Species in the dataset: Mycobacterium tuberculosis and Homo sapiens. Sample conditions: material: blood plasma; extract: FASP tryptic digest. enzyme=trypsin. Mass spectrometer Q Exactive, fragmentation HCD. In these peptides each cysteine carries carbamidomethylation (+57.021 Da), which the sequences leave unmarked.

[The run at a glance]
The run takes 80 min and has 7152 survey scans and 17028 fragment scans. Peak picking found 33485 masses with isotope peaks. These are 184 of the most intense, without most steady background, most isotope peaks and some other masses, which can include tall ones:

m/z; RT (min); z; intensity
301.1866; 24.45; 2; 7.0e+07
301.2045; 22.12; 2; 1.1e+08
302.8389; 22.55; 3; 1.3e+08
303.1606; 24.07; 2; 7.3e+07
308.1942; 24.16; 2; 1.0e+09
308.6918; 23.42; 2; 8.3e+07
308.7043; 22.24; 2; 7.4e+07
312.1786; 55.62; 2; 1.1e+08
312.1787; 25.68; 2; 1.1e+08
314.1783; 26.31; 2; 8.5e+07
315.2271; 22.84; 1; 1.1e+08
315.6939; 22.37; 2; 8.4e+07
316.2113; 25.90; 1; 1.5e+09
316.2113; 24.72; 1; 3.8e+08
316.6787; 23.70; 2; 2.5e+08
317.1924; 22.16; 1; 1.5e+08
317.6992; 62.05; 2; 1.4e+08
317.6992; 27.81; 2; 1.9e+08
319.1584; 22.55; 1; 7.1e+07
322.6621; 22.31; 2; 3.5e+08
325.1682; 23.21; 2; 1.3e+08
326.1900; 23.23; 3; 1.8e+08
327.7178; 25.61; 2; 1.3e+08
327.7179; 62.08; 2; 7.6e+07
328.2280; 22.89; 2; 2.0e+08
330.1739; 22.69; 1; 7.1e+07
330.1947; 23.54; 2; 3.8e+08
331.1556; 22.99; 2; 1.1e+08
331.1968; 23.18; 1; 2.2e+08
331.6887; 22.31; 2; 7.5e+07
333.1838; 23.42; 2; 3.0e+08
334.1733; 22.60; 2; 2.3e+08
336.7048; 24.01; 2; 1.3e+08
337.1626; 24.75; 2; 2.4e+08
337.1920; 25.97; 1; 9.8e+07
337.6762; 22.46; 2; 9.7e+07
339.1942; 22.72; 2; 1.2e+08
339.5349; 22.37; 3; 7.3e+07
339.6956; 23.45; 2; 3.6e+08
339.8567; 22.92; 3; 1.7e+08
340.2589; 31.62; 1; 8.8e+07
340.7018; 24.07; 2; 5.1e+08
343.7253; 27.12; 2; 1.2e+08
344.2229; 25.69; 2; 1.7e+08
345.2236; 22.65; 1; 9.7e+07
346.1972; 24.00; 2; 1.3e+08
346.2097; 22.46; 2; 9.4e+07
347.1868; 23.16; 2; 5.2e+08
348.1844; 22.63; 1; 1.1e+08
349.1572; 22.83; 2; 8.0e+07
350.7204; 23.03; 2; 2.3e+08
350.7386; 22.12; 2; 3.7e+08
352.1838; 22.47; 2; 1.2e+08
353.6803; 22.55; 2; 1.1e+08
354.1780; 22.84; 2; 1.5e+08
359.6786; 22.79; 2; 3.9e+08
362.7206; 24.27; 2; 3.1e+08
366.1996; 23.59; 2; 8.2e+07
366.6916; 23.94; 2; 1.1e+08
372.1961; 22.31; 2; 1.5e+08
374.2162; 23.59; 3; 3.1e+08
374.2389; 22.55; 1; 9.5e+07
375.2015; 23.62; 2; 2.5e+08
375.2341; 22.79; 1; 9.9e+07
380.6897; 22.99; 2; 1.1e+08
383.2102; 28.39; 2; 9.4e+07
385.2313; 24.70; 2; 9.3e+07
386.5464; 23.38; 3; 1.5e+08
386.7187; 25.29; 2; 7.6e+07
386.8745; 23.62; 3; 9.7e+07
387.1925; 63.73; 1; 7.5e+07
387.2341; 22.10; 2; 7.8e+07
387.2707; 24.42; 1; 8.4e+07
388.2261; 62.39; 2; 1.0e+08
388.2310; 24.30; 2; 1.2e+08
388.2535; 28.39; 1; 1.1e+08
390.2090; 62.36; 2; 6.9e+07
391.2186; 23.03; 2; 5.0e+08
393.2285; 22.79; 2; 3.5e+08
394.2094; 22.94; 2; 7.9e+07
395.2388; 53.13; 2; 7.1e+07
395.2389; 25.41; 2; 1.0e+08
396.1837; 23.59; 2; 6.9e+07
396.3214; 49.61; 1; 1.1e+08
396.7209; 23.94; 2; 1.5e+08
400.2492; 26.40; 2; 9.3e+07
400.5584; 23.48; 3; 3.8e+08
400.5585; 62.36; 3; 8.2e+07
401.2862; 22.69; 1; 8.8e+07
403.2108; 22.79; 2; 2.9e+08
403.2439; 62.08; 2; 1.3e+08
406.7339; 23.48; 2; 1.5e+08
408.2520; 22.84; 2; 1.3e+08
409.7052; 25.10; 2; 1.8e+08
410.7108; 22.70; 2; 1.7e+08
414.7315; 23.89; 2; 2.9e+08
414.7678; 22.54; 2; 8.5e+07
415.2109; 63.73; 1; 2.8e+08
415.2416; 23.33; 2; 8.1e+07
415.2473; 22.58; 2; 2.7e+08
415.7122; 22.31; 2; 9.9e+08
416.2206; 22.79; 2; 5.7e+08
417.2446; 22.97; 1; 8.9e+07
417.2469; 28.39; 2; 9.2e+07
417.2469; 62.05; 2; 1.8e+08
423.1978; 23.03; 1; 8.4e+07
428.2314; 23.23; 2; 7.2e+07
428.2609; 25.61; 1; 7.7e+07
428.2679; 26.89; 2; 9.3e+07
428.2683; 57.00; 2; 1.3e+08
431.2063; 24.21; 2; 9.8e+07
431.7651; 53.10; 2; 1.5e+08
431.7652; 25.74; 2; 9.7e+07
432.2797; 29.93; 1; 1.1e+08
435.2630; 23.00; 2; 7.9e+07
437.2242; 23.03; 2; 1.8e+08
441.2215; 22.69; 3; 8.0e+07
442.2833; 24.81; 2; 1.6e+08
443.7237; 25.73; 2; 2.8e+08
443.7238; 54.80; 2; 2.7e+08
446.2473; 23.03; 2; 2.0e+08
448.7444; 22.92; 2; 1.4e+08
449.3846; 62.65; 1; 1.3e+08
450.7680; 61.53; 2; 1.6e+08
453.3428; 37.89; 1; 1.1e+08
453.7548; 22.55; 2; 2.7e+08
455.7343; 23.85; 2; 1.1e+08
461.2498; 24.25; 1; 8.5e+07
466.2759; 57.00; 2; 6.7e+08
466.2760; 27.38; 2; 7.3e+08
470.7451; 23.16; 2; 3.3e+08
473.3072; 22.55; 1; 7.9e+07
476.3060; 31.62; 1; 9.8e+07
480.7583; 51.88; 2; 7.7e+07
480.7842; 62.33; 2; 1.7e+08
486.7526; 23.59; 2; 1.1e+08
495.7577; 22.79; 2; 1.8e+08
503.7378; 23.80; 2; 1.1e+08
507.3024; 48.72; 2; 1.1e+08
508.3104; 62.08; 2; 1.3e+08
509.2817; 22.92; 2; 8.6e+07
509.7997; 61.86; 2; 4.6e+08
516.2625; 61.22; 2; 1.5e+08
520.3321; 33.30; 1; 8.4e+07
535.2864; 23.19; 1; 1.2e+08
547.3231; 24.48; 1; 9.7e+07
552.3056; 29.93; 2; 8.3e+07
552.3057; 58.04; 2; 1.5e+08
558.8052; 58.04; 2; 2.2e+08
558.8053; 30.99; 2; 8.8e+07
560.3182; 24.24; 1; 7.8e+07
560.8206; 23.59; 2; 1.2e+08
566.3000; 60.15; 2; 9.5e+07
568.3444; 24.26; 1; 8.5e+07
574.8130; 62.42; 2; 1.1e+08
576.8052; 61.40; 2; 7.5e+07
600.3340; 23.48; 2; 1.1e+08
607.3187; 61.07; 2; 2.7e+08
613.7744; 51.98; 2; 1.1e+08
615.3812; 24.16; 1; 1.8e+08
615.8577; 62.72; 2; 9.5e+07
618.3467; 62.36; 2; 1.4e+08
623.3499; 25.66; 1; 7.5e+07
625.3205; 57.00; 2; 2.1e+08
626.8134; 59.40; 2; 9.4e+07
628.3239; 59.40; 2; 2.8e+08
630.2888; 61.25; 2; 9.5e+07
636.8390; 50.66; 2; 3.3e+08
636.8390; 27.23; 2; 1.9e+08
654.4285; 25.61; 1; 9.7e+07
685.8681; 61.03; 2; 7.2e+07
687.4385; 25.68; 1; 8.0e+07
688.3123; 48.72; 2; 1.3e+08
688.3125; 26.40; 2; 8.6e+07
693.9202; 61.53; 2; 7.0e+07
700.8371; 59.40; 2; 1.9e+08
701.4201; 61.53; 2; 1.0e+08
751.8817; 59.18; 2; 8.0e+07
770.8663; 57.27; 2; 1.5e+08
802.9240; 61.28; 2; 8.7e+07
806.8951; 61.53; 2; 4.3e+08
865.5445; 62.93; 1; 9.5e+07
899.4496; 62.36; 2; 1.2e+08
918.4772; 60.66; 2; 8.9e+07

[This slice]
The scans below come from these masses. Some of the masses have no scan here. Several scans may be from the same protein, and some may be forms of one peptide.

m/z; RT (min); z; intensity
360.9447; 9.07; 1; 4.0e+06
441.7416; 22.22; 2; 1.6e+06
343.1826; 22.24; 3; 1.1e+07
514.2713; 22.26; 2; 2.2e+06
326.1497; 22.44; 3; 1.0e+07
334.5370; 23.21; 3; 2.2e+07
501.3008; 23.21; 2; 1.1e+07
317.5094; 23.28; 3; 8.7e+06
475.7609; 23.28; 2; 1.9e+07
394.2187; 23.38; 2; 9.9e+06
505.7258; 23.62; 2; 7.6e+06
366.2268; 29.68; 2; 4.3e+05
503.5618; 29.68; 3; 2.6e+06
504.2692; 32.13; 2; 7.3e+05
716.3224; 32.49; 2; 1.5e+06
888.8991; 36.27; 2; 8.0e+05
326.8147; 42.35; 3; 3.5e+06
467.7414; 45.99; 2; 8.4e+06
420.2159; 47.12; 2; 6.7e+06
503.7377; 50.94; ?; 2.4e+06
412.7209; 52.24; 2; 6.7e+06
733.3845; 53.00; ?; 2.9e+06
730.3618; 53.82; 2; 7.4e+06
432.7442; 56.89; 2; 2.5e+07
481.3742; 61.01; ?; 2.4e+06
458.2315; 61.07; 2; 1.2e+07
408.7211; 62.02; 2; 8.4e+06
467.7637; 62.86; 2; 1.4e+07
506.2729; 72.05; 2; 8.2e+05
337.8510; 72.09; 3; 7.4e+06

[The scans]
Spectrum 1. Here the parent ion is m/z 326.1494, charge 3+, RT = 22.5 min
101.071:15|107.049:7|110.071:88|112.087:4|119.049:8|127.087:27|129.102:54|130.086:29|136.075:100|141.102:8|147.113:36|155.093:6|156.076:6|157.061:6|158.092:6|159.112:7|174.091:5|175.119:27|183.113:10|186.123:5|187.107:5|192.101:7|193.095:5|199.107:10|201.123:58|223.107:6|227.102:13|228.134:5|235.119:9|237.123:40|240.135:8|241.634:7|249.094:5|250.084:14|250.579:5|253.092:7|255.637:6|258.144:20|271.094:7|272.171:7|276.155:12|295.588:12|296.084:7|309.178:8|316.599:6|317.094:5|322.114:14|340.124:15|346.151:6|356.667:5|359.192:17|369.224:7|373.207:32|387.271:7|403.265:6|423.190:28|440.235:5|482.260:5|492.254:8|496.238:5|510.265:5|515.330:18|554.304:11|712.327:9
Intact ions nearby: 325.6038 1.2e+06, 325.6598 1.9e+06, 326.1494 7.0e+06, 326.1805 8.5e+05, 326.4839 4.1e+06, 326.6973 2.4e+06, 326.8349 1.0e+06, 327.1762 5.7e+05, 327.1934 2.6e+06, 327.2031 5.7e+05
Suggested sequence: TYSDHPEK
Match confidence: secure
From: Ceruloplasmin (CP, P00450)
Fragment matches: imm(Y) 136.075 | imm(H) 110.071 | y1-H2O 129.102 | a2 237.123 | y1 147.113 | y3 373.207 | y1-NH3 130.086 | y2-H2O 258.144 | int. SDH 340.124 | int. SDH-H2O 322.114 | int. PE 227.102 | y2 276.155 | int. PE-CO 199.107 | y6 712.327 | int. HP 235.119 | y4-H2O 492.254 | int. DH 253.092 | y4++ 255.637 | y4 510.265 | y6++ 356.667 | y3++ 187.107

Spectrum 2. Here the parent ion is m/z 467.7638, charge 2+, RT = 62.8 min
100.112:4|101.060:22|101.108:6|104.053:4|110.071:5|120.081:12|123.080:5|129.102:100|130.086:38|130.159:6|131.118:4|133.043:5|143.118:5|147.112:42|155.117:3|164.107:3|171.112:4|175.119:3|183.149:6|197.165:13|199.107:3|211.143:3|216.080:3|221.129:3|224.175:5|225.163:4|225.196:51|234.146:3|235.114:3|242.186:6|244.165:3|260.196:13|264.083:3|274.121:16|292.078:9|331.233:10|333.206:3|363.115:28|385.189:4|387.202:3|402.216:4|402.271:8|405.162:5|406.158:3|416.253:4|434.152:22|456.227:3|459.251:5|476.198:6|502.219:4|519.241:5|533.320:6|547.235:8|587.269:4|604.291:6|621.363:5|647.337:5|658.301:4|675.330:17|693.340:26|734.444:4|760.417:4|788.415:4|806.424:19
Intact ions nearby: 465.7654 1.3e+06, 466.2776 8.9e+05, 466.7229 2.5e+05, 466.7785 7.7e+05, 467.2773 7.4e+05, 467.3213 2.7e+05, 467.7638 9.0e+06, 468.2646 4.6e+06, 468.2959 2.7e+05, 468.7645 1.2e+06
Suggested sequence: KLCMAALK
Match confidence: secure
From: Vitamin D-binding protein (GC, P02774)
Fragment matches: y1-H2O 129.102 | y1 147.112 | y1-NH3 130.086 | int. CMA 363.115 | y6 693.340 | int. CMAA 434.152 | y7 806.424 | b6 675.330 | int. MAA 274.121 | y2 260.196 | y3 331.233 | y4 402.271 | b2 242.186 | a1 101.108 | b5 604.291 | int. LCMA 476.198 | a6 647.337 | int. LCM 405.162 | b2-H2O 224.175 | imm(C(cam)) 133.043 | precursor-NH3++ 459.251 | b6-NH3 658.301 | b5-NH3 587.269 | b3 402.216 | a7 760.417 | imm(M) 104.053 | b3-NH3 385.189 | b7 788.415 | int. MAAL 387.202

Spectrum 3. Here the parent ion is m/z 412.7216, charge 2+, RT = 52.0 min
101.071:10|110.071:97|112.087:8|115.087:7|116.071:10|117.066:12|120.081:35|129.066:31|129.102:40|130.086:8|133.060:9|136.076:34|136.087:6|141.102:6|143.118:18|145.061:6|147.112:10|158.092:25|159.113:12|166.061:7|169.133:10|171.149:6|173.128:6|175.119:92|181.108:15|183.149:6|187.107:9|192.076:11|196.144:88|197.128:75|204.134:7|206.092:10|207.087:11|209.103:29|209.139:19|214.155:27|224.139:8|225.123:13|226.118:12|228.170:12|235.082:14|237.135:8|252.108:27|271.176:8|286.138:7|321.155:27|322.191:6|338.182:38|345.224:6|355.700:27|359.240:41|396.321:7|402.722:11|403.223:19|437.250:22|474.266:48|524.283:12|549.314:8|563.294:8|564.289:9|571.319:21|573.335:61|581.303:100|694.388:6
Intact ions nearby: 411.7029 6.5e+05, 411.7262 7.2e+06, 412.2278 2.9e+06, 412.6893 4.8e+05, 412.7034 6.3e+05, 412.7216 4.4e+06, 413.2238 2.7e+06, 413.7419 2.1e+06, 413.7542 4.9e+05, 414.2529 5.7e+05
Suggested sequence: NHGLDLR
Match confidence: favoured
From: Short-wave-sensitive opsin 1 (OPN1SW, P03999), if the peptide is right
Fragment matches: imm(H) 110.071 | y1 175.119 | y5 573.335 | b2 252.108 | y6++ 355.700 | y1-NH3 158.092 | b2-NH3 235.082 | imm(R-NH3) 112.087 | y2-NH3 271.176 | int. GLD 286.138
Probable second peptide in the scan: QIGSVYR (2+, m/z 411.73): y2 338.182 | y3 437.250 | y4 524.283 | y5 581.303 | y6 694.388

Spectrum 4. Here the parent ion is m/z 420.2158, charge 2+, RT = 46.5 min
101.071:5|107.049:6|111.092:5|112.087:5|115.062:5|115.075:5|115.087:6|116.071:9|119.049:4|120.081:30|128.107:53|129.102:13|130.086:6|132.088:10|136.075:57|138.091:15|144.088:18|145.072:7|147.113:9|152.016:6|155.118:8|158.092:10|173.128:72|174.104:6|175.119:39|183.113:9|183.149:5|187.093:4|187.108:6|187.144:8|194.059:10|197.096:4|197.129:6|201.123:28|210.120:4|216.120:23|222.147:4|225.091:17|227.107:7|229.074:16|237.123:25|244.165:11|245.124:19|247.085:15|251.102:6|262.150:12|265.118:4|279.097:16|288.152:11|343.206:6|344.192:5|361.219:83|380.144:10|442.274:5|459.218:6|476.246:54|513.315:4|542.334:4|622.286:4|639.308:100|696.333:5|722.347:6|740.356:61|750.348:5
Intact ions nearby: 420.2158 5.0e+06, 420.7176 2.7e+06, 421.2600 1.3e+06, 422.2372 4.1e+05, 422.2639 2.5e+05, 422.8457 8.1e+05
Suggested sequence: VTYDVSR
Match confidence: secure
From: Inter-alpha-trypsin inhibitor heavy chain H1 (ITIH1, P19827)
Fragment matches: y5 639.308 | y3 361.219 | a2 173.128 | y6 740.356 | imm(Y) 136.075 | y4 476.246 | y1 175.119 | b2 201.123 | int. TY-CO 237.123 | y2-NH3 245.124 | int. YD 279.097 | y2 262.150 | y1-NH3 158.092 | int. TYD 380.144 | b2-H2O 183.113 | int. VS 187.108 | y3-H2O 343.206 | y4-NH3 459.218 | y6-H2O 722.347 | int. YD-CO 251.102 | y3-NH3 344.192 | imm(R-NH3) 112.087 | int. TY 265.118 | y5-NH3 622.286

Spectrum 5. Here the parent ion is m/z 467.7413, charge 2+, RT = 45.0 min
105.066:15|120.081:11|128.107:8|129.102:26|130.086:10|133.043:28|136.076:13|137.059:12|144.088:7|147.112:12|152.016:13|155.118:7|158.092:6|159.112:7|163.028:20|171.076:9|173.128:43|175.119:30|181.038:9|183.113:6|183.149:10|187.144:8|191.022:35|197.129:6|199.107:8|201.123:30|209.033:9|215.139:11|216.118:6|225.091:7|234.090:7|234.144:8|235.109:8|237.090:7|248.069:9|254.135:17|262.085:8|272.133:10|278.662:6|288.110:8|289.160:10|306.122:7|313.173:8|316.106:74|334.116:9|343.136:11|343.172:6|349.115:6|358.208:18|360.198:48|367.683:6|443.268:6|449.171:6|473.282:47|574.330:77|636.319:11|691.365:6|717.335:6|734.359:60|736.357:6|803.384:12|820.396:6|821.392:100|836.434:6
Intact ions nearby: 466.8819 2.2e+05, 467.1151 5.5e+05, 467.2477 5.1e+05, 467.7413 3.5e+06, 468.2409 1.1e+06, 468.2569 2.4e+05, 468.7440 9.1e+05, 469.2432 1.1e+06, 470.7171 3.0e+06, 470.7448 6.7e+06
Suggested sequence: ISCTIANR
Match confidence: secure
From: Fibronectin (FN1, P02751)
Fragment matches: y7 821.392 | y5 574.330 | y6 734.359 | y3 360.198 | y4 473.282 | a2 173.128 | y1 175.119 | b2 201.123 | imm(C(cam)) 133.043 | y7-H2O 803.384 | int. TI 215.139 | y2 289.160 | y2-NH3 272.133 | int. SC 248.069 | int. CT 262.085 | int. TI-CO 187.144 | int. CT-CO 234.090 | y3-NH3 343.172 | b2-H2O 183.113 | y6++ 367.683 | y5-H2O++ 278.662 | y1-NH3 158.092 | y6-NH3 717.335 | int. TI-H2O 197.129 | int. SCT 349.115

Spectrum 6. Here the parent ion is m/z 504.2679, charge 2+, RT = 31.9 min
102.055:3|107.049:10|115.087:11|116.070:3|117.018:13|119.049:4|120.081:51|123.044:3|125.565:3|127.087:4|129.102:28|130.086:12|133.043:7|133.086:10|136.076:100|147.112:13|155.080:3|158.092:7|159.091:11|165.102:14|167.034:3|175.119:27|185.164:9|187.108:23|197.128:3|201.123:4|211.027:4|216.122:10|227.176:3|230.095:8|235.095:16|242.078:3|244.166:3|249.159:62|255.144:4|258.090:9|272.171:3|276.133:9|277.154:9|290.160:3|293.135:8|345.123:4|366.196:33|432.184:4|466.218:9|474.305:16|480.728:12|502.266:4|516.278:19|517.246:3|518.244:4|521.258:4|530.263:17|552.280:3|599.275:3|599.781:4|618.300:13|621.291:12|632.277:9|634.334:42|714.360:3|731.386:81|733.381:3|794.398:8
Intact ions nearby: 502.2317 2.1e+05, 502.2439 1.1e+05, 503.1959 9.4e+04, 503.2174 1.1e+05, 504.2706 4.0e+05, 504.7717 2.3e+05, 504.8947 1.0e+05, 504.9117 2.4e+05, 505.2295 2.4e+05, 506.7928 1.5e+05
Suggested sequence: YLPCSVLR
Match confidence: probable
From: Kallistatin (SERPINA4, P29622)
Fragment matches: imm(Y) 136.076 | y6 731.386 | a2 249.159 | y5 634.334 | y6++ 366.196 | y1 175.119 | int. SV 187.108 | y4 474.305 | int. PC 258.090 | b2 277.154 | int. PC-CO 230.095 | y1-NH3 158.092 | imm(C(cam)) 133.043 | int. PCS 345.123 | y6-NH3 714.360

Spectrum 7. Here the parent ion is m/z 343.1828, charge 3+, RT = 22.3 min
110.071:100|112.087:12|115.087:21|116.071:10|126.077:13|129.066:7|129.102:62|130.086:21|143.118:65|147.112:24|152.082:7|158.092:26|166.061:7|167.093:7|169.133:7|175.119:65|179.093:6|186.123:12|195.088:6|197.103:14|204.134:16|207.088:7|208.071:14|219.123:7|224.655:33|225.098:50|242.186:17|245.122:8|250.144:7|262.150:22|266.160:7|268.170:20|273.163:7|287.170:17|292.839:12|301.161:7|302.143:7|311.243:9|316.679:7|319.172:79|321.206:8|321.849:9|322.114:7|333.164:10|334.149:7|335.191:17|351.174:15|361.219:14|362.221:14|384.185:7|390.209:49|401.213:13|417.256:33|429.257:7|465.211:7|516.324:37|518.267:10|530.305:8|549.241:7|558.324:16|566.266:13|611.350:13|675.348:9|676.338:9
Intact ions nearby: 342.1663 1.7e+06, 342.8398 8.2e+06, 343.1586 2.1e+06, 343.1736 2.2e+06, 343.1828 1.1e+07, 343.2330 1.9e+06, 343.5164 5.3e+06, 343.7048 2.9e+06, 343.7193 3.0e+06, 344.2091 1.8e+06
Suggested sequence: SHKPLNM(ox)GK
Match confidence: secure
From: Complement C4-B (C4B, P0C0L5) (or a close relative)
Fragment matches: imm(H) 110.071 | y1-H2O 129.102 | b2 225.098 | y1 147.112 | y1-NH3 130.086 | y3-CH4SO 287.170 | y2 204.134 | a2 197.103 | y4-CH4SO 401.213 | y6-CH4SO 611.350 | y2-H2O 186.123 | precursor-CH4SO+++ 321.849 | y6 675.348 | b2-H2O 207.088 | y4 465.211 | b5-H2O++ 273.163
Probable second peptide in the scan: NVHSAGAAGSR (3+, m/z 342.84): y1 175.119 | y2 262.150 | y3 319.172 | b3 351.174 | y4 390.209 | y6 518.267 | b6 566.266 | y8 676.338

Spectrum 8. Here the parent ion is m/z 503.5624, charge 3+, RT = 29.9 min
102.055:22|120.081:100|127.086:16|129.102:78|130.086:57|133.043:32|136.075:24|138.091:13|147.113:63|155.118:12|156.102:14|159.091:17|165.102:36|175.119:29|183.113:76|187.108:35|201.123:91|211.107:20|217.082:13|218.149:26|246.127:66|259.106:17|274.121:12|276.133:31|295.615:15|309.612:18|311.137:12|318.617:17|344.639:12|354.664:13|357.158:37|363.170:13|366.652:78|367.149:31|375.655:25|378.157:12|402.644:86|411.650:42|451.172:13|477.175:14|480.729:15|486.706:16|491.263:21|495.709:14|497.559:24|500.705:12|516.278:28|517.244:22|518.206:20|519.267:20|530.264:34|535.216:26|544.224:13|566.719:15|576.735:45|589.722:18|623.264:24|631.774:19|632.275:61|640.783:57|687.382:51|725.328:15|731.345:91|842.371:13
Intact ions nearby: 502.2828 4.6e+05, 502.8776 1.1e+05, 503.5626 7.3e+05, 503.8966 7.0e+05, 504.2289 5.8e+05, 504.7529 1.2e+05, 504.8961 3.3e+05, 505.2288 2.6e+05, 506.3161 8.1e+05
Suggested sequence: EVGPTNADPVCLAK + a calcium ion in place of two protons (+37.947 Da) (site open)
Match confidence: uncertain
From: Ceruloplasmin (CP, P00450), if the peptide is right
Fragment matches: a2 201.123 | y1-H2O 129.102 | y1 147.113 | y12-NH3++ 632.275 | y12++ 640.783 | y1-NH3 130.086 | y6 687.382 | int. PVC 357.158 | imm(C(cam)) 133.043 | y2 218.149 | precursor-H2O+++ 497.559 | a1 102.055 | y4 491.263 | b2-H2O 211.107 | y12-H2O++ 631.774

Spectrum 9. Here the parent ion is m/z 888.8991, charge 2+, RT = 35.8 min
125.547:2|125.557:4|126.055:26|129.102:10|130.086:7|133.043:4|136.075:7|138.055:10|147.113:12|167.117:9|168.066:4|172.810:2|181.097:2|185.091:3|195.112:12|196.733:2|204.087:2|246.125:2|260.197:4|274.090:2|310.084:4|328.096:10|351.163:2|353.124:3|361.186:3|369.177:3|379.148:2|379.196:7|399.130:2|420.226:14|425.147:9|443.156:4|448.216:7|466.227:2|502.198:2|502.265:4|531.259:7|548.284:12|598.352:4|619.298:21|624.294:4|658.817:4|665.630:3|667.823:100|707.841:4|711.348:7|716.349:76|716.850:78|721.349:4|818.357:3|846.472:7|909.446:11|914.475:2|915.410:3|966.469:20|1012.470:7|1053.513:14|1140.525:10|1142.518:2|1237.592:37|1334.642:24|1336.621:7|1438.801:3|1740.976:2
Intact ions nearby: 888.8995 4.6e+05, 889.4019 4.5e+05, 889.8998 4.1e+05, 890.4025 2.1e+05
Suggested sequence: none found

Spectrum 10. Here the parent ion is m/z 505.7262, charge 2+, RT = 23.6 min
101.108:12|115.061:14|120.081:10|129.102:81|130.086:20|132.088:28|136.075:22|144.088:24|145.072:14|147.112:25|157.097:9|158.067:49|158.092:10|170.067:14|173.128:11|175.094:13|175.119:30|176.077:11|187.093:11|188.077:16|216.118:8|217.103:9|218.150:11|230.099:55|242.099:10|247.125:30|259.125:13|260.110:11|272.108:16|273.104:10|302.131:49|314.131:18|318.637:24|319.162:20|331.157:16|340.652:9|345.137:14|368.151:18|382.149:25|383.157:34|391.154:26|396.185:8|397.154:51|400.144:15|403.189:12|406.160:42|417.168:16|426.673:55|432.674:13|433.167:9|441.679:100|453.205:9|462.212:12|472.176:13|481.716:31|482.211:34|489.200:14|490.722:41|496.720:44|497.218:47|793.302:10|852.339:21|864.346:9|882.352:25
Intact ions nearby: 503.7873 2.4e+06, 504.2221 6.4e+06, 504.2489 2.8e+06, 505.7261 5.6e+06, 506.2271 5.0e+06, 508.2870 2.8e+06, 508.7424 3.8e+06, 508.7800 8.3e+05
Suggested sequence: unidentified

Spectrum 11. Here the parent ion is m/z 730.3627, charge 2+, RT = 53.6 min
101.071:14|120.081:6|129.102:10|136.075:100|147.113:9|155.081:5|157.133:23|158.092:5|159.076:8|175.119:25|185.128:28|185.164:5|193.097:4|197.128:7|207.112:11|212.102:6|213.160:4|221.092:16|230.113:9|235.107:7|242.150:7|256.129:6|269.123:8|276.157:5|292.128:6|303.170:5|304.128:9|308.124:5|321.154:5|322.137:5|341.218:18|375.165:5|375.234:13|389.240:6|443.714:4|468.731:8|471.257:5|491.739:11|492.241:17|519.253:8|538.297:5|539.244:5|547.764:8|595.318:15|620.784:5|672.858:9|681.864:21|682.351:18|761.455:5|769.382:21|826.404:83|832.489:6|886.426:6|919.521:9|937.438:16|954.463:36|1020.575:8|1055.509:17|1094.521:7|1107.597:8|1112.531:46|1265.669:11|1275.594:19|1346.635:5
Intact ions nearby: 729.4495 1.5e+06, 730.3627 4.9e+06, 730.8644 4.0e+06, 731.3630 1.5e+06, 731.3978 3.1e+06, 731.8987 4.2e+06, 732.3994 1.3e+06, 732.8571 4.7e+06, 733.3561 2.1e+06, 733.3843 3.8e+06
Suggested sequence: IAYGTQGSSGYSLR
Match confidence: secure
From: Plasma kallikrein (KLKB1, P03952)
Fragment matches: imm(Y) 136.075 | y8 826.404 | y11 1112.531 | y9 954.463 | b2 185.128 | y1 175.119 | a2 157.133 | y7 769.382 | y12 1275.594 | y6 682.351 | y10 1055.509 | int. YG 221.092 | y9-NH3 937.438 | y5 595.318 | imm(Q) 101.071 | y3 375.234 | int. AY-CO 207.112 | int. YGT-H2O 304.128 | int. TQ 230.113 | y9-H2O++ 468.731 | y11-H2O++ 547.764 | y10-H2O++ 519.253 | int. GT 159.076 | y11-H2O 1094.521 | int. AY 235.107 | int. TQ-H2O 212.102 | int. AYG 292.128 | int. YGT 322.137 | y13 1346.635 | y4 538.297 | y1-NH3 158.092 | int. SGY 308.124 | int. YG-CO 193.097

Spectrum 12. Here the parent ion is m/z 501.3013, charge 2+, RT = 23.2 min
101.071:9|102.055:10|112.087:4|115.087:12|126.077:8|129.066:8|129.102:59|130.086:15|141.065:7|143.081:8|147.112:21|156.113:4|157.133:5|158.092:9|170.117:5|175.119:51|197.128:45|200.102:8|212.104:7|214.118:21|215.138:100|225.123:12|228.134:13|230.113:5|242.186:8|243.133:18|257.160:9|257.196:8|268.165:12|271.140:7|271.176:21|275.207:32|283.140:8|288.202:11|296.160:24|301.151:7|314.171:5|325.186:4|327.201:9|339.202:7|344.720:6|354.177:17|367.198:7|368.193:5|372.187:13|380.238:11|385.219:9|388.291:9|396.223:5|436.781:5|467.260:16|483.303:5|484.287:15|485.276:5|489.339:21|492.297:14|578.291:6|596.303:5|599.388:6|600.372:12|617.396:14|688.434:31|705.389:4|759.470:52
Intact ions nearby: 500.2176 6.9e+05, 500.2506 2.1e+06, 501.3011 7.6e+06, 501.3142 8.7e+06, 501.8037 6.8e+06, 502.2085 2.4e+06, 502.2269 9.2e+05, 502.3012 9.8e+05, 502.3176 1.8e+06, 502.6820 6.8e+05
Suggested sequence: ELAAQTIKK
Match confidence: secure
From: Inter-alpha-trypsin inhibitor heavy chain H1 (ITIH1, P19827)
Fragment matches: a2 215.138 | y1-H2O 129.102 | y7 759.470 | y2 275.207 | y6 688.434 | b3-H2O 296.160 | y4 489.339 | y1 147.112 | b2 243.133 | y1-NH3 130.086 | y5 617.396 | precursor-H2O++ 492.297 | int. AAQT 372.187 | y5-NH3 600.372 | b2-H2O 225.123 | int. AA-CO 115.087 | y7++ 380.238 | a1 102.055 | y3 388.291 | imm(Q) 101.071 | int. IK 242.186 | int. AQ 200.102 | int. AQT-H2O 283.140 | int. AA 143.081 | y2-H2O 257.196 | int. QT-H2O 212.104 | int. AQT 301.151 | b4-H2O 367.198 | int. AAQ 271.140 | y6++ 344.720 | y5-H2O 599.388 | int. QT 230.113 | b3 314.171 | b6-H2O 596.303 | y8++ 436.781

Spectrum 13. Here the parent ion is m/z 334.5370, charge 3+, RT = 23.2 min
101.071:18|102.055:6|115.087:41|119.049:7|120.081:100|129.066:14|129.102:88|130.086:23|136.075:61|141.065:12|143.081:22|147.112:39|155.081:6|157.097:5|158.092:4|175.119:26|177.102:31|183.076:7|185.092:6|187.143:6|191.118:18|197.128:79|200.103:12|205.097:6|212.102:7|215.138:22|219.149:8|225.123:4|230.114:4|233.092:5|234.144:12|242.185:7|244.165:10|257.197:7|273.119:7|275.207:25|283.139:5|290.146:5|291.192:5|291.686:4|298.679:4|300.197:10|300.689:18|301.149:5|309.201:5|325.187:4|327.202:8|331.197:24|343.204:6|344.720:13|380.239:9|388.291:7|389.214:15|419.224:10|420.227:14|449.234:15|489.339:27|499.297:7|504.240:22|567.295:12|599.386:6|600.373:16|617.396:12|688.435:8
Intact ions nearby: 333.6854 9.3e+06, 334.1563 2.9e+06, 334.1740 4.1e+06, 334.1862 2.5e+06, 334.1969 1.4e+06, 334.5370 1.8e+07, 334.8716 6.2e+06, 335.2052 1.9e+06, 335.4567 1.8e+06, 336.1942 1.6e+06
The same neutral mass as scan 12, in a different charge state and at about the same time. Shared peaks include scan 12's y1, y2, y3, y4, y5, y6, y6++ and y7++.
Suggested sequence: ELAAQTIKK
Match confidence: secure
From: Inter-alpha-trypsin inhibitor heavy chain H1 (ITIH1, P19827)
Fragment matches: y1-H2O 129.102 | y1 147.112 | y4 489.339 | y2 275.207 | y1-NH3 130.086 | a2 215.138 | y5-NH3++ 300.689 | imm(Q) 101.071 | y5-NH3 600.373 | y6++ 344.720 | y5 617.396 | y5-H2O++ 300.197 | y7++ 380.239 | y6 688.435 | y3 388.291 | y2-H2O 257.197 | a1 102.055 | y5-H2O 599.386 | int. AQT-H2O 283.139 | int. AQT 301.149 | y5++ 309.201 | b2-H2O 225.123

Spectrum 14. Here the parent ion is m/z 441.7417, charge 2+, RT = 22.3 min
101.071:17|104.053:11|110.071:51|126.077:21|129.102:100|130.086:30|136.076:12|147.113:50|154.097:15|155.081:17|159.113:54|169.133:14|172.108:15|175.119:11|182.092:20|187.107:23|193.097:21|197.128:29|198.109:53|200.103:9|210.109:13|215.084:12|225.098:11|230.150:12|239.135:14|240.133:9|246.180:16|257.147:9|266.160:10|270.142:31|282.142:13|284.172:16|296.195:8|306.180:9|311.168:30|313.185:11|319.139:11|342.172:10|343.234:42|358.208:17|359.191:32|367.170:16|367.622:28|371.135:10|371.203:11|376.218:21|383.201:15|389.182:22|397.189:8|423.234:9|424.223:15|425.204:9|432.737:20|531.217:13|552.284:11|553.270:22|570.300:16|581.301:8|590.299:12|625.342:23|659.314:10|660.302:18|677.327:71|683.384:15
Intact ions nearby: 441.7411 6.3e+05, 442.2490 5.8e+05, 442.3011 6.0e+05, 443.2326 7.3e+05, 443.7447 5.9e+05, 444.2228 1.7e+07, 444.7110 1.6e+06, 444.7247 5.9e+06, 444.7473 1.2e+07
Suggested sequence: QAIQASHK
Match confidence: secure
From: Complement component C6 (C6, P13671)
Fragment matches: y1-H2O 129.102 | imm(H) 110.071 | y1 147.113 | y1-NH3 130.086 | y5-NH3 553.270 | precursor-H2O++ 432.737 | b2-H2O 182.092 | a1 101.071 | y5 570.300 | y2 284.172 | b4-NH3 424.223 | a2 172.108 | y6 683.384 | b3 313.185 | y3 371.203 | y5-H2O 552.284 | y2-H2O 266.160 | b2 200.103 | b4-H2O 423.234 | b6-H2O 581.301

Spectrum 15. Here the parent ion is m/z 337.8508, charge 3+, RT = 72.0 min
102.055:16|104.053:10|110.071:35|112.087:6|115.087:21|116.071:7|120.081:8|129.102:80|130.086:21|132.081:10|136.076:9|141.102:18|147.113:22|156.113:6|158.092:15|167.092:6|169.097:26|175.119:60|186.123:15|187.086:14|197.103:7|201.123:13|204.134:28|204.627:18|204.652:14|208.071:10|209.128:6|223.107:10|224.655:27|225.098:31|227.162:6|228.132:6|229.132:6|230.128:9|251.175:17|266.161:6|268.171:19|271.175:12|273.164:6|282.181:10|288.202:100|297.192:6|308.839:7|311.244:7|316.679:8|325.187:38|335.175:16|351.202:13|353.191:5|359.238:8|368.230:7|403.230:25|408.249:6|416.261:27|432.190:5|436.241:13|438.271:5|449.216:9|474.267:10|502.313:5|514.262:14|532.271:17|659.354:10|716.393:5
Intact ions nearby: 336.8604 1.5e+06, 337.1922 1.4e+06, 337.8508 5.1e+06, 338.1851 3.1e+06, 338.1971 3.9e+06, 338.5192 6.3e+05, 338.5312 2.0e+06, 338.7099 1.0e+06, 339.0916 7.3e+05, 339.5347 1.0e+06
Relative to scan 7, this peptide measures about 16.00 Da lighter. Recurring here: that scan's b2, y1 and y2. Moved by the same mass: scan 7's y4 to 449.216, y6 to 659.354.
Suggested sequence: SHKPLNMGK
Match confidence: secure
From: Complement C4-B (C4B, P0C0L5) (or a close relative)
Fragment matches: y1-H2O 129.102 | int. PLN 325.187 | imm(H) 110.071 | b2 225.098 | y2 204.134 | y1 147.113 | y1-NH3 130.086 | y3 335.175 | y2-H2O 186.123 | y6 659.354 | imm(M) 104.053 | y4 449.216 | a2 197.103 | y8+++ 308.839 | b5-H2O++ 273.164 | y4-NH3 432.190 | b3 353.191
Probable second peptide in the scan: AKPALEDLR (3+, m/z 338.20): y1 175.119 | y2 288.202 | b3 297.192 | b4 368.230 | y3 403.230 | y4 532.271 | y6 716.393

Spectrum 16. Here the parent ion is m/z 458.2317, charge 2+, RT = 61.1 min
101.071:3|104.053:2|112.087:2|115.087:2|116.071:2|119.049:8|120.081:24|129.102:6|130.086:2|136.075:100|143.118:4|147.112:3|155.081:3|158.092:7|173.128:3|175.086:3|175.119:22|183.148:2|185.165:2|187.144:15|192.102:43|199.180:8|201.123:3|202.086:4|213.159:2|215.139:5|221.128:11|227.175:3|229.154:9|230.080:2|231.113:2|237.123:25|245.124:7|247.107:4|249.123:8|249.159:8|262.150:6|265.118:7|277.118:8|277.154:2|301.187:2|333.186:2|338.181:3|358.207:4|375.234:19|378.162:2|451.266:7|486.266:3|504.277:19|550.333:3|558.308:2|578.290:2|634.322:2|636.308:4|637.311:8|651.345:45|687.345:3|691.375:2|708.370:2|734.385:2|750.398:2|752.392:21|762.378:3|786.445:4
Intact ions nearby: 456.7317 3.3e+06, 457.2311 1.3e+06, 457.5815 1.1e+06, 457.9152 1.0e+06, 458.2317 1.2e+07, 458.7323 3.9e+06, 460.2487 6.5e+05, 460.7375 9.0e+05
Suggested sequence: YTFELSR
Match confidence: secure
From: Vitamin D-binding protein (GC, P02774)
Fragment matches: imm(Y) 136.075 | y5 651.345 | a2 237.123 | imm(F) 120.081 | y1 175.119 | y6 752.392 | y3 375.234 | y4 504.277 | int. TF-CO 221.128 | int. TF 249.123 | int. FE 277.118 | y2-NH3 245.124 | b2 265.118 | y1-NH3 158.092 | y2 262.150 | b2-H2O 247.107 | y3-NH3 358.207 | b5-H2O 636.308 | int. LS-CO 173.128 | y4-H2O 486.266 | int. LS 201.123 | imm(R-NH3) 112.087 | int. TF-H2O 231.113 | y6-H2O 734.385 | y5-NH3 634.322 | int. TFE 378.162

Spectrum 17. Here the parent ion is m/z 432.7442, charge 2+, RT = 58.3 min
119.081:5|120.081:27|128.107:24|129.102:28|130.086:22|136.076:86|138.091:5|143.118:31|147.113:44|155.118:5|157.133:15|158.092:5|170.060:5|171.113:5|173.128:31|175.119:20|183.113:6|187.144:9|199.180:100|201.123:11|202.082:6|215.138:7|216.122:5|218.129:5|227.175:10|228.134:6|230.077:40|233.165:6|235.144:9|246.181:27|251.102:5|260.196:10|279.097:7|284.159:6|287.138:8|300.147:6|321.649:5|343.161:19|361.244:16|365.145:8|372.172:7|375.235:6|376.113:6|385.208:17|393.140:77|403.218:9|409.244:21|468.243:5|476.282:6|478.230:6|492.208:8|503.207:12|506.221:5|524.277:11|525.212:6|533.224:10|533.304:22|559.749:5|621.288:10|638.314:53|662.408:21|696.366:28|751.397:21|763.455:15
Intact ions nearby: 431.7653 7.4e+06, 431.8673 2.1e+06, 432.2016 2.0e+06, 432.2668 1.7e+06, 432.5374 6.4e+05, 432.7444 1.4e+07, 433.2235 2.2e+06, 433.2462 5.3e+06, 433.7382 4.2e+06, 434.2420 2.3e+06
Suggested sequence: LINDYVK
Match confidence: secure
From: Alpha-1-antichymotrypsin (SERPINA3, P01011)
Fragment matches: a2 199.180 | imm(Y) 136.076 | int. NDY 393.140 | y5 638.314 | y1 147.113 | y1-H2O 129.102 | y2 246.181 | y1-NH3 130.086 | y6 751.397 | y3 409.244 | int. IND 343.161 | y5-NH3 621.288 | b2 227.175 | int. NDYV 492.208 | int. INDY 506.221

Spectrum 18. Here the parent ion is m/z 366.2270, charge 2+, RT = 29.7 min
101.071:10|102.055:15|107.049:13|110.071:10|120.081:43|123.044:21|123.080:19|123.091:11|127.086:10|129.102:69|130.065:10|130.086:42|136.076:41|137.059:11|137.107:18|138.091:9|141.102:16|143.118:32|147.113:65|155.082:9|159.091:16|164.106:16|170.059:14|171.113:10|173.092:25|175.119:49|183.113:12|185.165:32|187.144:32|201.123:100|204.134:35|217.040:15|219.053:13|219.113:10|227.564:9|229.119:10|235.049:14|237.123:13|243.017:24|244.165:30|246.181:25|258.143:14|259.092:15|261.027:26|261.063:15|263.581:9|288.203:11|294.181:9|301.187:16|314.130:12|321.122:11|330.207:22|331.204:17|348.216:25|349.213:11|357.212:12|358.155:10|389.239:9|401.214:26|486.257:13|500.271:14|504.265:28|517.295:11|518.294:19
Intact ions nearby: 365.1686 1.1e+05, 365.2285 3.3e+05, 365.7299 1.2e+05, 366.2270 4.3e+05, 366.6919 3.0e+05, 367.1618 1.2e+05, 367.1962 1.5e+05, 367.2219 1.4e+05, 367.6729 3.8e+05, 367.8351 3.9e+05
Suggested sequence: LVAVNSK as its M+1 isotope
Match confidence: outside chance
From: Kelch-like protein 42 (KLHL42, Q9P2K6), if the peptide is right
Fragment matches: y1-H2O 129.102 | y1 147.113 | y1-NH3 130.086 | a2 185.165 | y5 518.294 | precursor-NH3++ 357.212

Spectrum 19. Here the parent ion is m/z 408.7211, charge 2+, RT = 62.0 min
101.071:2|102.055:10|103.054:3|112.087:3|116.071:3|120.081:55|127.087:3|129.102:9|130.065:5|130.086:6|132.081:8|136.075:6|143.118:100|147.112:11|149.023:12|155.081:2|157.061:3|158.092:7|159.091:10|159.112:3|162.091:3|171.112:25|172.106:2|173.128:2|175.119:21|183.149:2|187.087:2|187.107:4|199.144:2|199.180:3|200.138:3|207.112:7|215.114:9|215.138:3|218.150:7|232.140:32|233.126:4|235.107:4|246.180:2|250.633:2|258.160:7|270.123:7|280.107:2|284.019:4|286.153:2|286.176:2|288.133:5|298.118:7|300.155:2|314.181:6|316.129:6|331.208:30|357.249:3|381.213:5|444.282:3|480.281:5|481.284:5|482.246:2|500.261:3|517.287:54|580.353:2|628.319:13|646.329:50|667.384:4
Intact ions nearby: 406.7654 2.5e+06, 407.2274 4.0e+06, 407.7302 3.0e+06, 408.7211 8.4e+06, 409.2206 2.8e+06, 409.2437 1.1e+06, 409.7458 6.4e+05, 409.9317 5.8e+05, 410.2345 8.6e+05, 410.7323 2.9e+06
Suggested sequence: GLEWVGR
Match confidence: secure
From: Immunoglobulin heavy variable 3-72 (IGHV3-72, A0A0B4J1Y9) (or a close relative)
Fragment matches: a2 143.118 | y4 517.287 | y5 646.329 | y2 232.140 | y3 331.208 | b2 171.112 | y1 175.119 | y5-H2O 628.319 | imm(E) 102.055 | imm(W) 159.091 | y2-NH3 215.114 | y1-NH3 158.092 | int. WV-CO 258.160 | int. EW-H2O 298.118 | int. EW 316.129 | y3-NH3 314.181 | int. EW-CO 288.133 | y4-NH3 500.261 | imm(R-NH3) 112.087 | int. WV 286.153 | b3 300.155 | y4-NH3++ 250.633

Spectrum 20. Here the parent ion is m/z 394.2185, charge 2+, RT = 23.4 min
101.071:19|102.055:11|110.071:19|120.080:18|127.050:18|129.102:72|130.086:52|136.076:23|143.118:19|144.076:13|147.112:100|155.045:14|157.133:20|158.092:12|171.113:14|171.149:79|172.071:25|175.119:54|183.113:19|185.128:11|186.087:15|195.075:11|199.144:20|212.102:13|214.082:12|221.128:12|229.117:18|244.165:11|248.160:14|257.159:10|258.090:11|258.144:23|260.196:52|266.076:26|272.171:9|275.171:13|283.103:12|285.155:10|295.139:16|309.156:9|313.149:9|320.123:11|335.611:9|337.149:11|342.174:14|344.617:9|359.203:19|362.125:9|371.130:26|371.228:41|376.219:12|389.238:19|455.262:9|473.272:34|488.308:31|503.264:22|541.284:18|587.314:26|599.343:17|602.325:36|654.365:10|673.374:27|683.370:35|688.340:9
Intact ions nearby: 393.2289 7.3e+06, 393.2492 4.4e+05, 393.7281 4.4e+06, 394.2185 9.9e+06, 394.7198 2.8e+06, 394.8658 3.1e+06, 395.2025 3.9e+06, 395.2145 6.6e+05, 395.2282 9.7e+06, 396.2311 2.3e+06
Suggested sequence: NGQVEIK
Match confidence: secure
From: C4b-binding protein alpha chain (C4BPA, P04003)
Fragment matches: y1 147.112 | y1-H2O 129.102 | y1-NH3 130.086 | y2 260.196 | y3-H2O 371.228 | y4 488.308 | b2 172.071 | y3 389.238 | imm(Q) 101.071 | y5-NH3 599.343 | b2-NH3 155.045 | a2 144.076 | b3-NH3 283.103 | imm(E) 102.055 | int. GQV 285.155

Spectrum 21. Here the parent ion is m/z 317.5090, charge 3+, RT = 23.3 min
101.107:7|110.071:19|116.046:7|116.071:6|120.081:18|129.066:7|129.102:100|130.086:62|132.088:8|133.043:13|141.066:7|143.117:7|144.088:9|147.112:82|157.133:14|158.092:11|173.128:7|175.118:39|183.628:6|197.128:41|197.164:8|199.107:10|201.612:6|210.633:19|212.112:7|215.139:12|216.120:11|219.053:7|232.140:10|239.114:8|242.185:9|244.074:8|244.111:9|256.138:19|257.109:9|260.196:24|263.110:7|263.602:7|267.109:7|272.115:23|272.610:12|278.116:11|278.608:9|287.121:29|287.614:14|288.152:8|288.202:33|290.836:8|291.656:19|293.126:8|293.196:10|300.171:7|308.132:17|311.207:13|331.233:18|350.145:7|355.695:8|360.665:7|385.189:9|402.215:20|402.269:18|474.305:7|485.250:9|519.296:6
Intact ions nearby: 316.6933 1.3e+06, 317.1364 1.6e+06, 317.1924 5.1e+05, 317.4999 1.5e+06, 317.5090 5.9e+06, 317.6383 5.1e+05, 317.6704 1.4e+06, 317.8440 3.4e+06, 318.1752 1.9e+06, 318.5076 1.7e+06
Against scan 2, this peptide measures about 15.99 Da heavier. Shared peaks include that scan's b2, b3, y1, y2, y3 and y4.
Suggested sequence: KLCM(ox)AALK
Match confidence: secure
From: Vitamin D-binding protein (GC, P02774)
Fragment matches: y1-H2O 129.102 | y1 147.112 | y1-NH3 130.086 | y2 260.196 | b3 402.215 | y4 402.269 | y3 331.233 | imm(C(cam)) 133.043 | b2 242.185 | b4-CH4SO 485.250 | b3-NH3 385.189 | a1 101.107 | b3++ 201.612

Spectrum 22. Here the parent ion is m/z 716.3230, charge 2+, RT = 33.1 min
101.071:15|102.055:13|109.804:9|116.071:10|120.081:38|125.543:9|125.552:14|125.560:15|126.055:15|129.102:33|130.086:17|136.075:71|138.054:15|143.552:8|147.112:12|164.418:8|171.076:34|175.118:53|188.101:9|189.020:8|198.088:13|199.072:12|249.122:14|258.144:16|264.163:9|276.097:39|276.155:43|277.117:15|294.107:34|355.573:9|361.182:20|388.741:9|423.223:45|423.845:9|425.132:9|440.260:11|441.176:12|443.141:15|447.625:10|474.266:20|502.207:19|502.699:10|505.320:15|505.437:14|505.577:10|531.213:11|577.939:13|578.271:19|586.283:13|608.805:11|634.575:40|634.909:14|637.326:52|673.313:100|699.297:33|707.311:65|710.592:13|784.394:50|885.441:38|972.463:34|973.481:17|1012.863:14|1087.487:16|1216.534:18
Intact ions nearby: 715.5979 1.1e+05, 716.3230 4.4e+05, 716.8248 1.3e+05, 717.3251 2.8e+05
Suggested sequence: QSEDSTFYLGER
Match confidence: secure
From: Ceruloplasmin (CP, P00450)
Fragment matches: imm(Y) 136.075 | precursor-H2O++ 707.311 | y1 175.118 | y5 637.326 | y6 784.394 | y7 885.441 | imm(F) 120.081 | y8 972.463 | y4 474.266 | y3 361.182 | y10 1216.534 | y9 1087.487 | b4-NH3 443.141 | a1 101.071 | b2-H2O 198.088 | imm(E) 102.055 | b2-NH3 199.072 | a2 188.101

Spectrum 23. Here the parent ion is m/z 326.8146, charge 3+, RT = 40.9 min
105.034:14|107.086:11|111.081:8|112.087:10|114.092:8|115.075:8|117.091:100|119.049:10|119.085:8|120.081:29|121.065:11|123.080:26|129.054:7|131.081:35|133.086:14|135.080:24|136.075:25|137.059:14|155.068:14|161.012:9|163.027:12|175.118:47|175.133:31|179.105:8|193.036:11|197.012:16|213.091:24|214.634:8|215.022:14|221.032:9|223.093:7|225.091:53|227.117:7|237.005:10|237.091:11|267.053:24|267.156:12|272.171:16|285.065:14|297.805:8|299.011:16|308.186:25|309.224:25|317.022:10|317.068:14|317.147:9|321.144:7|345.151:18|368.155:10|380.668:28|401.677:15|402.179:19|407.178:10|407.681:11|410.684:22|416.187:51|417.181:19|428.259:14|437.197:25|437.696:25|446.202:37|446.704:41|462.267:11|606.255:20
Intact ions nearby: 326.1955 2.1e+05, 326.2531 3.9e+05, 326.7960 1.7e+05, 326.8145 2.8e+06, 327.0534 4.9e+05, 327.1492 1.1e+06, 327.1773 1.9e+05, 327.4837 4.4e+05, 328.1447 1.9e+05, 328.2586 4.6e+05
Suggested sequence: SAWGEADSR
Match confidence: probable
From: Adenylate cyclase type 5 (ADCY5, O95622)
Fragment matches: y1 175.118 | y8++ isotope 446.704 | y8++ 446.202 | a2 131.081 | y8-H2O++ isotope 437.696 | y8-H2O++ 437.197 | y7++ 410.684 | b4 402.179 | y7-H2O++ 401.677 | imm(R-NH3) 112.087 | y8+++ 297.805

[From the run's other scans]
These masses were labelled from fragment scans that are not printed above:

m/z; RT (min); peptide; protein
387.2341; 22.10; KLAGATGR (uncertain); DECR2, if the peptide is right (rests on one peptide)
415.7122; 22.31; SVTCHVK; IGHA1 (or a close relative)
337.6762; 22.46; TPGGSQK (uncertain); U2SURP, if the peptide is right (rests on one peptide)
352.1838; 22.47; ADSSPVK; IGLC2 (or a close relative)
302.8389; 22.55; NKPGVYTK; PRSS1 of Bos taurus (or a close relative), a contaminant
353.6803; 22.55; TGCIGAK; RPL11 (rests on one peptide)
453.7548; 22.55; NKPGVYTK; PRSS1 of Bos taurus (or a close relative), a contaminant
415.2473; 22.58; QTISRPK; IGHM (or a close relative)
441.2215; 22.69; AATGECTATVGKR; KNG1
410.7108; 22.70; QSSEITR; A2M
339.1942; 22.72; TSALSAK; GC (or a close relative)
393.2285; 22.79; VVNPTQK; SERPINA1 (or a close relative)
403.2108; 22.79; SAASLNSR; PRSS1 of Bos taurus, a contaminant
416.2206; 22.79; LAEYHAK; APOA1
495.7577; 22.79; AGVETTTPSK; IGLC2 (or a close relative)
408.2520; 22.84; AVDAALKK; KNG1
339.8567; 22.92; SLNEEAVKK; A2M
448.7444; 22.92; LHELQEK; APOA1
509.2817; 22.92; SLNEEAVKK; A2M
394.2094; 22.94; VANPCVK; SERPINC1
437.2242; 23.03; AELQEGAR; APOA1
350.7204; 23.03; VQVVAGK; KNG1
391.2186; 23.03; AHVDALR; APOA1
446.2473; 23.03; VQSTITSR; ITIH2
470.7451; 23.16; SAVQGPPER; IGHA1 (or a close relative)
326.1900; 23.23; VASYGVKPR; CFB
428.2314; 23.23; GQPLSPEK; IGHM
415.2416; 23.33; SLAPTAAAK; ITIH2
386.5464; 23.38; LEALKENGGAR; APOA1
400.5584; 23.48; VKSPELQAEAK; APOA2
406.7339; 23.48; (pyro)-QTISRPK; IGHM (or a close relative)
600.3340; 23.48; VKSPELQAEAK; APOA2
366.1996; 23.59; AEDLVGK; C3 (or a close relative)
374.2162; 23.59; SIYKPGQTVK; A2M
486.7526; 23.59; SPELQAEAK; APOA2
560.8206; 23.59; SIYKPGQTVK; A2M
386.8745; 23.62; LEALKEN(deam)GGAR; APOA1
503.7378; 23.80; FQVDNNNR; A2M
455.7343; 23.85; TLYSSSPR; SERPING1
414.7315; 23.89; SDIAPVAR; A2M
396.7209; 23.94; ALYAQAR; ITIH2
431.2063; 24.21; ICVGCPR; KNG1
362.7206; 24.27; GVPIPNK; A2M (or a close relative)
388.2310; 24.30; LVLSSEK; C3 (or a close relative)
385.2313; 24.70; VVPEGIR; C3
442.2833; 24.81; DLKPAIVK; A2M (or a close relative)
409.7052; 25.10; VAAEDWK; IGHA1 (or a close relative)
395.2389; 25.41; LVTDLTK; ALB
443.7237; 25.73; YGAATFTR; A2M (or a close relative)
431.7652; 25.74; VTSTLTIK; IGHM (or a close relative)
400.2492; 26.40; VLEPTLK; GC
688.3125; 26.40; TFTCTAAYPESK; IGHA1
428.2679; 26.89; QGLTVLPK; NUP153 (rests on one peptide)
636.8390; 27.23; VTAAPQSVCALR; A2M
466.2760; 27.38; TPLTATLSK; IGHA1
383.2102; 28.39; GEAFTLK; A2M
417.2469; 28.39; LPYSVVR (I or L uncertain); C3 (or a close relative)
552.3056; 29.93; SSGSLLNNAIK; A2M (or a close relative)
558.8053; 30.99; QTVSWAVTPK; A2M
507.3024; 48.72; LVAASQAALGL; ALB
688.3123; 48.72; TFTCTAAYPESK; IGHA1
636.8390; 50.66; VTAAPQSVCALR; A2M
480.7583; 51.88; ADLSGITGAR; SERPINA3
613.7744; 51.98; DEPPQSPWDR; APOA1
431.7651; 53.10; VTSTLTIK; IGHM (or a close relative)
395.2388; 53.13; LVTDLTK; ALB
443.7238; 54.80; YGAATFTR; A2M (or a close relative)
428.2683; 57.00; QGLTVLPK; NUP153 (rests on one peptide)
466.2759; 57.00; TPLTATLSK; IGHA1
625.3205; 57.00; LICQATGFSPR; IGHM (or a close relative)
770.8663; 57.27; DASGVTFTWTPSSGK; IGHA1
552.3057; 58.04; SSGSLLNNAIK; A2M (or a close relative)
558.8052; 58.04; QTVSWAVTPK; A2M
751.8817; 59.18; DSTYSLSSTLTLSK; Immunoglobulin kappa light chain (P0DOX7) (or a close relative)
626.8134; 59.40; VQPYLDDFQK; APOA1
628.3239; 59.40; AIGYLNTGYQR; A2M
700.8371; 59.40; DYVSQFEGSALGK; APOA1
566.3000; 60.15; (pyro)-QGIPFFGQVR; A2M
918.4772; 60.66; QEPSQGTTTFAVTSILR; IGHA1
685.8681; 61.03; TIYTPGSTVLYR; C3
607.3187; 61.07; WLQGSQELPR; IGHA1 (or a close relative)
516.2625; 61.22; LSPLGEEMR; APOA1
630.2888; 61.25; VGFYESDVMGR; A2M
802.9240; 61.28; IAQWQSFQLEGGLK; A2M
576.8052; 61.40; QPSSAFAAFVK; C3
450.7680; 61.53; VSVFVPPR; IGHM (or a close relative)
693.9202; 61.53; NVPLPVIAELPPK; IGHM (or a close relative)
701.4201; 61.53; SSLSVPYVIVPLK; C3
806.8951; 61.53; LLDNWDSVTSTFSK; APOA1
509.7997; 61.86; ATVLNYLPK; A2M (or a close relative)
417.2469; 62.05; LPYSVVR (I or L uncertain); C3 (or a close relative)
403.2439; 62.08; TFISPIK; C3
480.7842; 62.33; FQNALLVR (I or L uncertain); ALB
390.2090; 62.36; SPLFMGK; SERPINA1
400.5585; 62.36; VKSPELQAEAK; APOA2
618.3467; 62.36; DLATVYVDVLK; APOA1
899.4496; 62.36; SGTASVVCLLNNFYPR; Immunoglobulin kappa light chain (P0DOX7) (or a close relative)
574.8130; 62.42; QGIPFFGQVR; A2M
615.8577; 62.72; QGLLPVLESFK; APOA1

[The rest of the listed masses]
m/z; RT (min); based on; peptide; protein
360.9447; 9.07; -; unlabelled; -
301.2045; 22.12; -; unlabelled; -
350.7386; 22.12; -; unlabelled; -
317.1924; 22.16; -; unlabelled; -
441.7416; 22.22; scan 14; QAIQASHK; C6
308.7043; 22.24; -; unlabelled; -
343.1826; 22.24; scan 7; SHKPLNM(ox)GK; C4B (or a close relative)
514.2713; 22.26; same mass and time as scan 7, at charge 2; SHKPLNM(ox)GK; C4B (or a close relative)
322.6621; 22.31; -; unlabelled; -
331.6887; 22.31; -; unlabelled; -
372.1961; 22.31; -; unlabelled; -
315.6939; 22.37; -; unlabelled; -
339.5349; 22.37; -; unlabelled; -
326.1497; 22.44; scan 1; TYSDHPEK; CP
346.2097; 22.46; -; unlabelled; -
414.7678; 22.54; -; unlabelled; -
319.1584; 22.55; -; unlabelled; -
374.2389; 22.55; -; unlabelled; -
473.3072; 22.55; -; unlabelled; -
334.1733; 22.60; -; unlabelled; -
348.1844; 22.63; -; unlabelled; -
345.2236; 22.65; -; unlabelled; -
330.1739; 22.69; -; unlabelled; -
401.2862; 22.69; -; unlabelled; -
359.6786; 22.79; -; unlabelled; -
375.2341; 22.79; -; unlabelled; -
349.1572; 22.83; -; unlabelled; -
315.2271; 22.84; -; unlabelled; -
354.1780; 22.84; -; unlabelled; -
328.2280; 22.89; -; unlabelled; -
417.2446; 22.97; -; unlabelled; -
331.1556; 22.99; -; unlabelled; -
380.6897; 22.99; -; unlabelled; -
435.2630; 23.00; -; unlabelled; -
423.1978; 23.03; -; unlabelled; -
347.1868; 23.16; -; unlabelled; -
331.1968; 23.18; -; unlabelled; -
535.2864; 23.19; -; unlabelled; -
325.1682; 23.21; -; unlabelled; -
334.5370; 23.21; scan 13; ELAAQTIKK; ITIH1
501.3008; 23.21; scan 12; ELAAQTIKK; ITIH1
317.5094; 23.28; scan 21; KLCM(ox)AALK; GC
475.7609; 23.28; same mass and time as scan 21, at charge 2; KLCM(ox)AALK; GC
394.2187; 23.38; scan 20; NGQVEIK; C4BPA
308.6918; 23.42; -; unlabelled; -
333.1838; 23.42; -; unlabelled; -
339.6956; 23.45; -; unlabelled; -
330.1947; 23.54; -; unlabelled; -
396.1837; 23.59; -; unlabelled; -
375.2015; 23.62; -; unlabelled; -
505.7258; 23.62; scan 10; unlabelled; -
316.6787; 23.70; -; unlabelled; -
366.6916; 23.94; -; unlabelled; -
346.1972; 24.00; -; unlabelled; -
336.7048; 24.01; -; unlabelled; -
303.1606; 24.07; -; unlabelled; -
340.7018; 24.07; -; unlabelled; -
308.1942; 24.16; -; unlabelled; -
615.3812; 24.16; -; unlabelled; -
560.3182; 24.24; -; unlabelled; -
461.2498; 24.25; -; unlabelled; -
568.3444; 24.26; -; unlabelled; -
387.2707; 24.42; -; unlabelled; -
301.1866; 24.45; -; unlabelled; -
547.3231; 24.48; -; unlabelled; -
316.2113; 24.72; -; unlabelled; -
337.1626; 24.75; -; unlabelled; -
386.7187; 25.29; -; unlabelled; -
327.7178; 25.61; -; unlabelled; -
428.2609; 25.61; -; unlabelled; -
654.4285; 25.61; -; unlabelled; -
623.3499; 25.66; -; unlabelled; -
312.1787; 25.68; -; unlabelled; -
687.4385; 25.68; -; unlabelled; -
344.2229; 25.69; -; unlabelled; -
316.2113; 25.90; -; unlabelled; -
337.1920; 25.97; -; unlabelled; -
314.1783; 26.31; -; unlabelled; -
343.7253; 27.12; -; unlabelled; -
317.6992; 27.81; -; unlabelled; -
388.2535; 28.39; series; probably an ethoxylated polymer, in a series 44.026 Da apart in neutral mass; -
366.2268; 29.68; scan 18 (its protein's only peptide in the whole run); LVAVNSK as its M+1 isotope (only a guess); KLHL42, if the peptide is right (rests on one peptide)
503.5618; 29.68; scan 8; EVGPTNADPVCLAK, carrying a calcium ion in place of two protons (+37.947 Da) at an undetermined site (only a guess); CP, if the peptide is right
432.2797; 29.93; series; probably an ethoxylated polymer, in a series 44.026 Da apart in neutral mass; -
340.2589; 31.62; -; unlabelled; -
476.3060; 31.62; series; probably an ethoxylated polymer, in a series 44.026 Da apart in neutral mass; -
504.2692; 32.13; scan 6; YLPCSVLR; SERPINA4
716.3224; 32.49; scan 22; QSEDSTFYLGER; CP
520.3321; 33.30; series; probably an ethoxylated polymer, in a series 44.026 Da apart in neutral mass; -
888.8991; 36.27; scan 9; unlabelled; -
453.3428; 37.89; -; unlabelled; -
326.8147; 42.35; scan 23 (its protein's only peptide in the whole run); SAWGEADSR; ADCY5 (rests on one peptide)
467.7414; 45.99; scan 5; ISCTIANR; FN1
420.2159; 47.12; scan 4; VTYDVSR; ITIH1
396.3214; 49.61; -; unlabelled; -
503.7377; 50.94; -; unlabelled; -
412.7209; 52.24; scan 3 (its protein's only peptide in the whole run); NHGLDLR (uncertain); OPN1SW, if the peptide is right (rests on one peptide)
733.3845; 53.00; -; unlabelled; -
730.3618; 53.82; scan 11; IAYGTQGSSGYSLR; KLKB1
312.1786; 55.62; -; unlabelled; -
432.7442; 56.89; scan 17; LINDYVK; SERPINA3
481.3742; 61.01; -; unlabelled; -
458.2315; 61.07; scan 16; YTFELSR; GC
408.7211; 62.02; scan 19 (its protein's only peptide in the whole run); GLEWVGR; IGHV3-72 (or a close relative) (rests on one peptide)
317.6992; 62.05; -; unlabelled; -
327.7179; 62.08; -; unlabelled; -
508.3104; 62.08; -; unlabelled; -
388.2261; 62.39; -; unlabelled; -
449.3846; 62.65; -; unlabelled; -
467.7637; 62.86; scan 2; KLCMAALK; GC
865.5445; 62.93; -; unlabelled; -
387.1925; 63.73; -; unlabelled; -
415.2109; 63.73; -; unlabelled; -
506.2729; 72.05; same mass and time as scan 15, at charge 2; SHKPLNMGK; C4B (or a close relative)
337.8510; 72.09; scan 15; SHKPLNMGK; C4B (or a close relative)

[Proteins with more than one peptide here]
- Scans 1 and 22: 2 peptides of Ceruloplasmin (CP, P00450). These scans cover residues 721-732 and 937-944 of its 1065 residues. Scan 8 may belong here too.
- Scans 2, 16 and 21: 2 peptides of Vitamin D-binding protein (GC, P02774). These scans cover residues 120-127 and 346-352 of its 474 residues.
- Scans 4, 12 and 13: 2 peptides of Inter-alpha-trypsin inhibitor heavy chain H1 (ITIH1, P19827). These scans cover residues 215-223 and 258-264 of its 911 residues.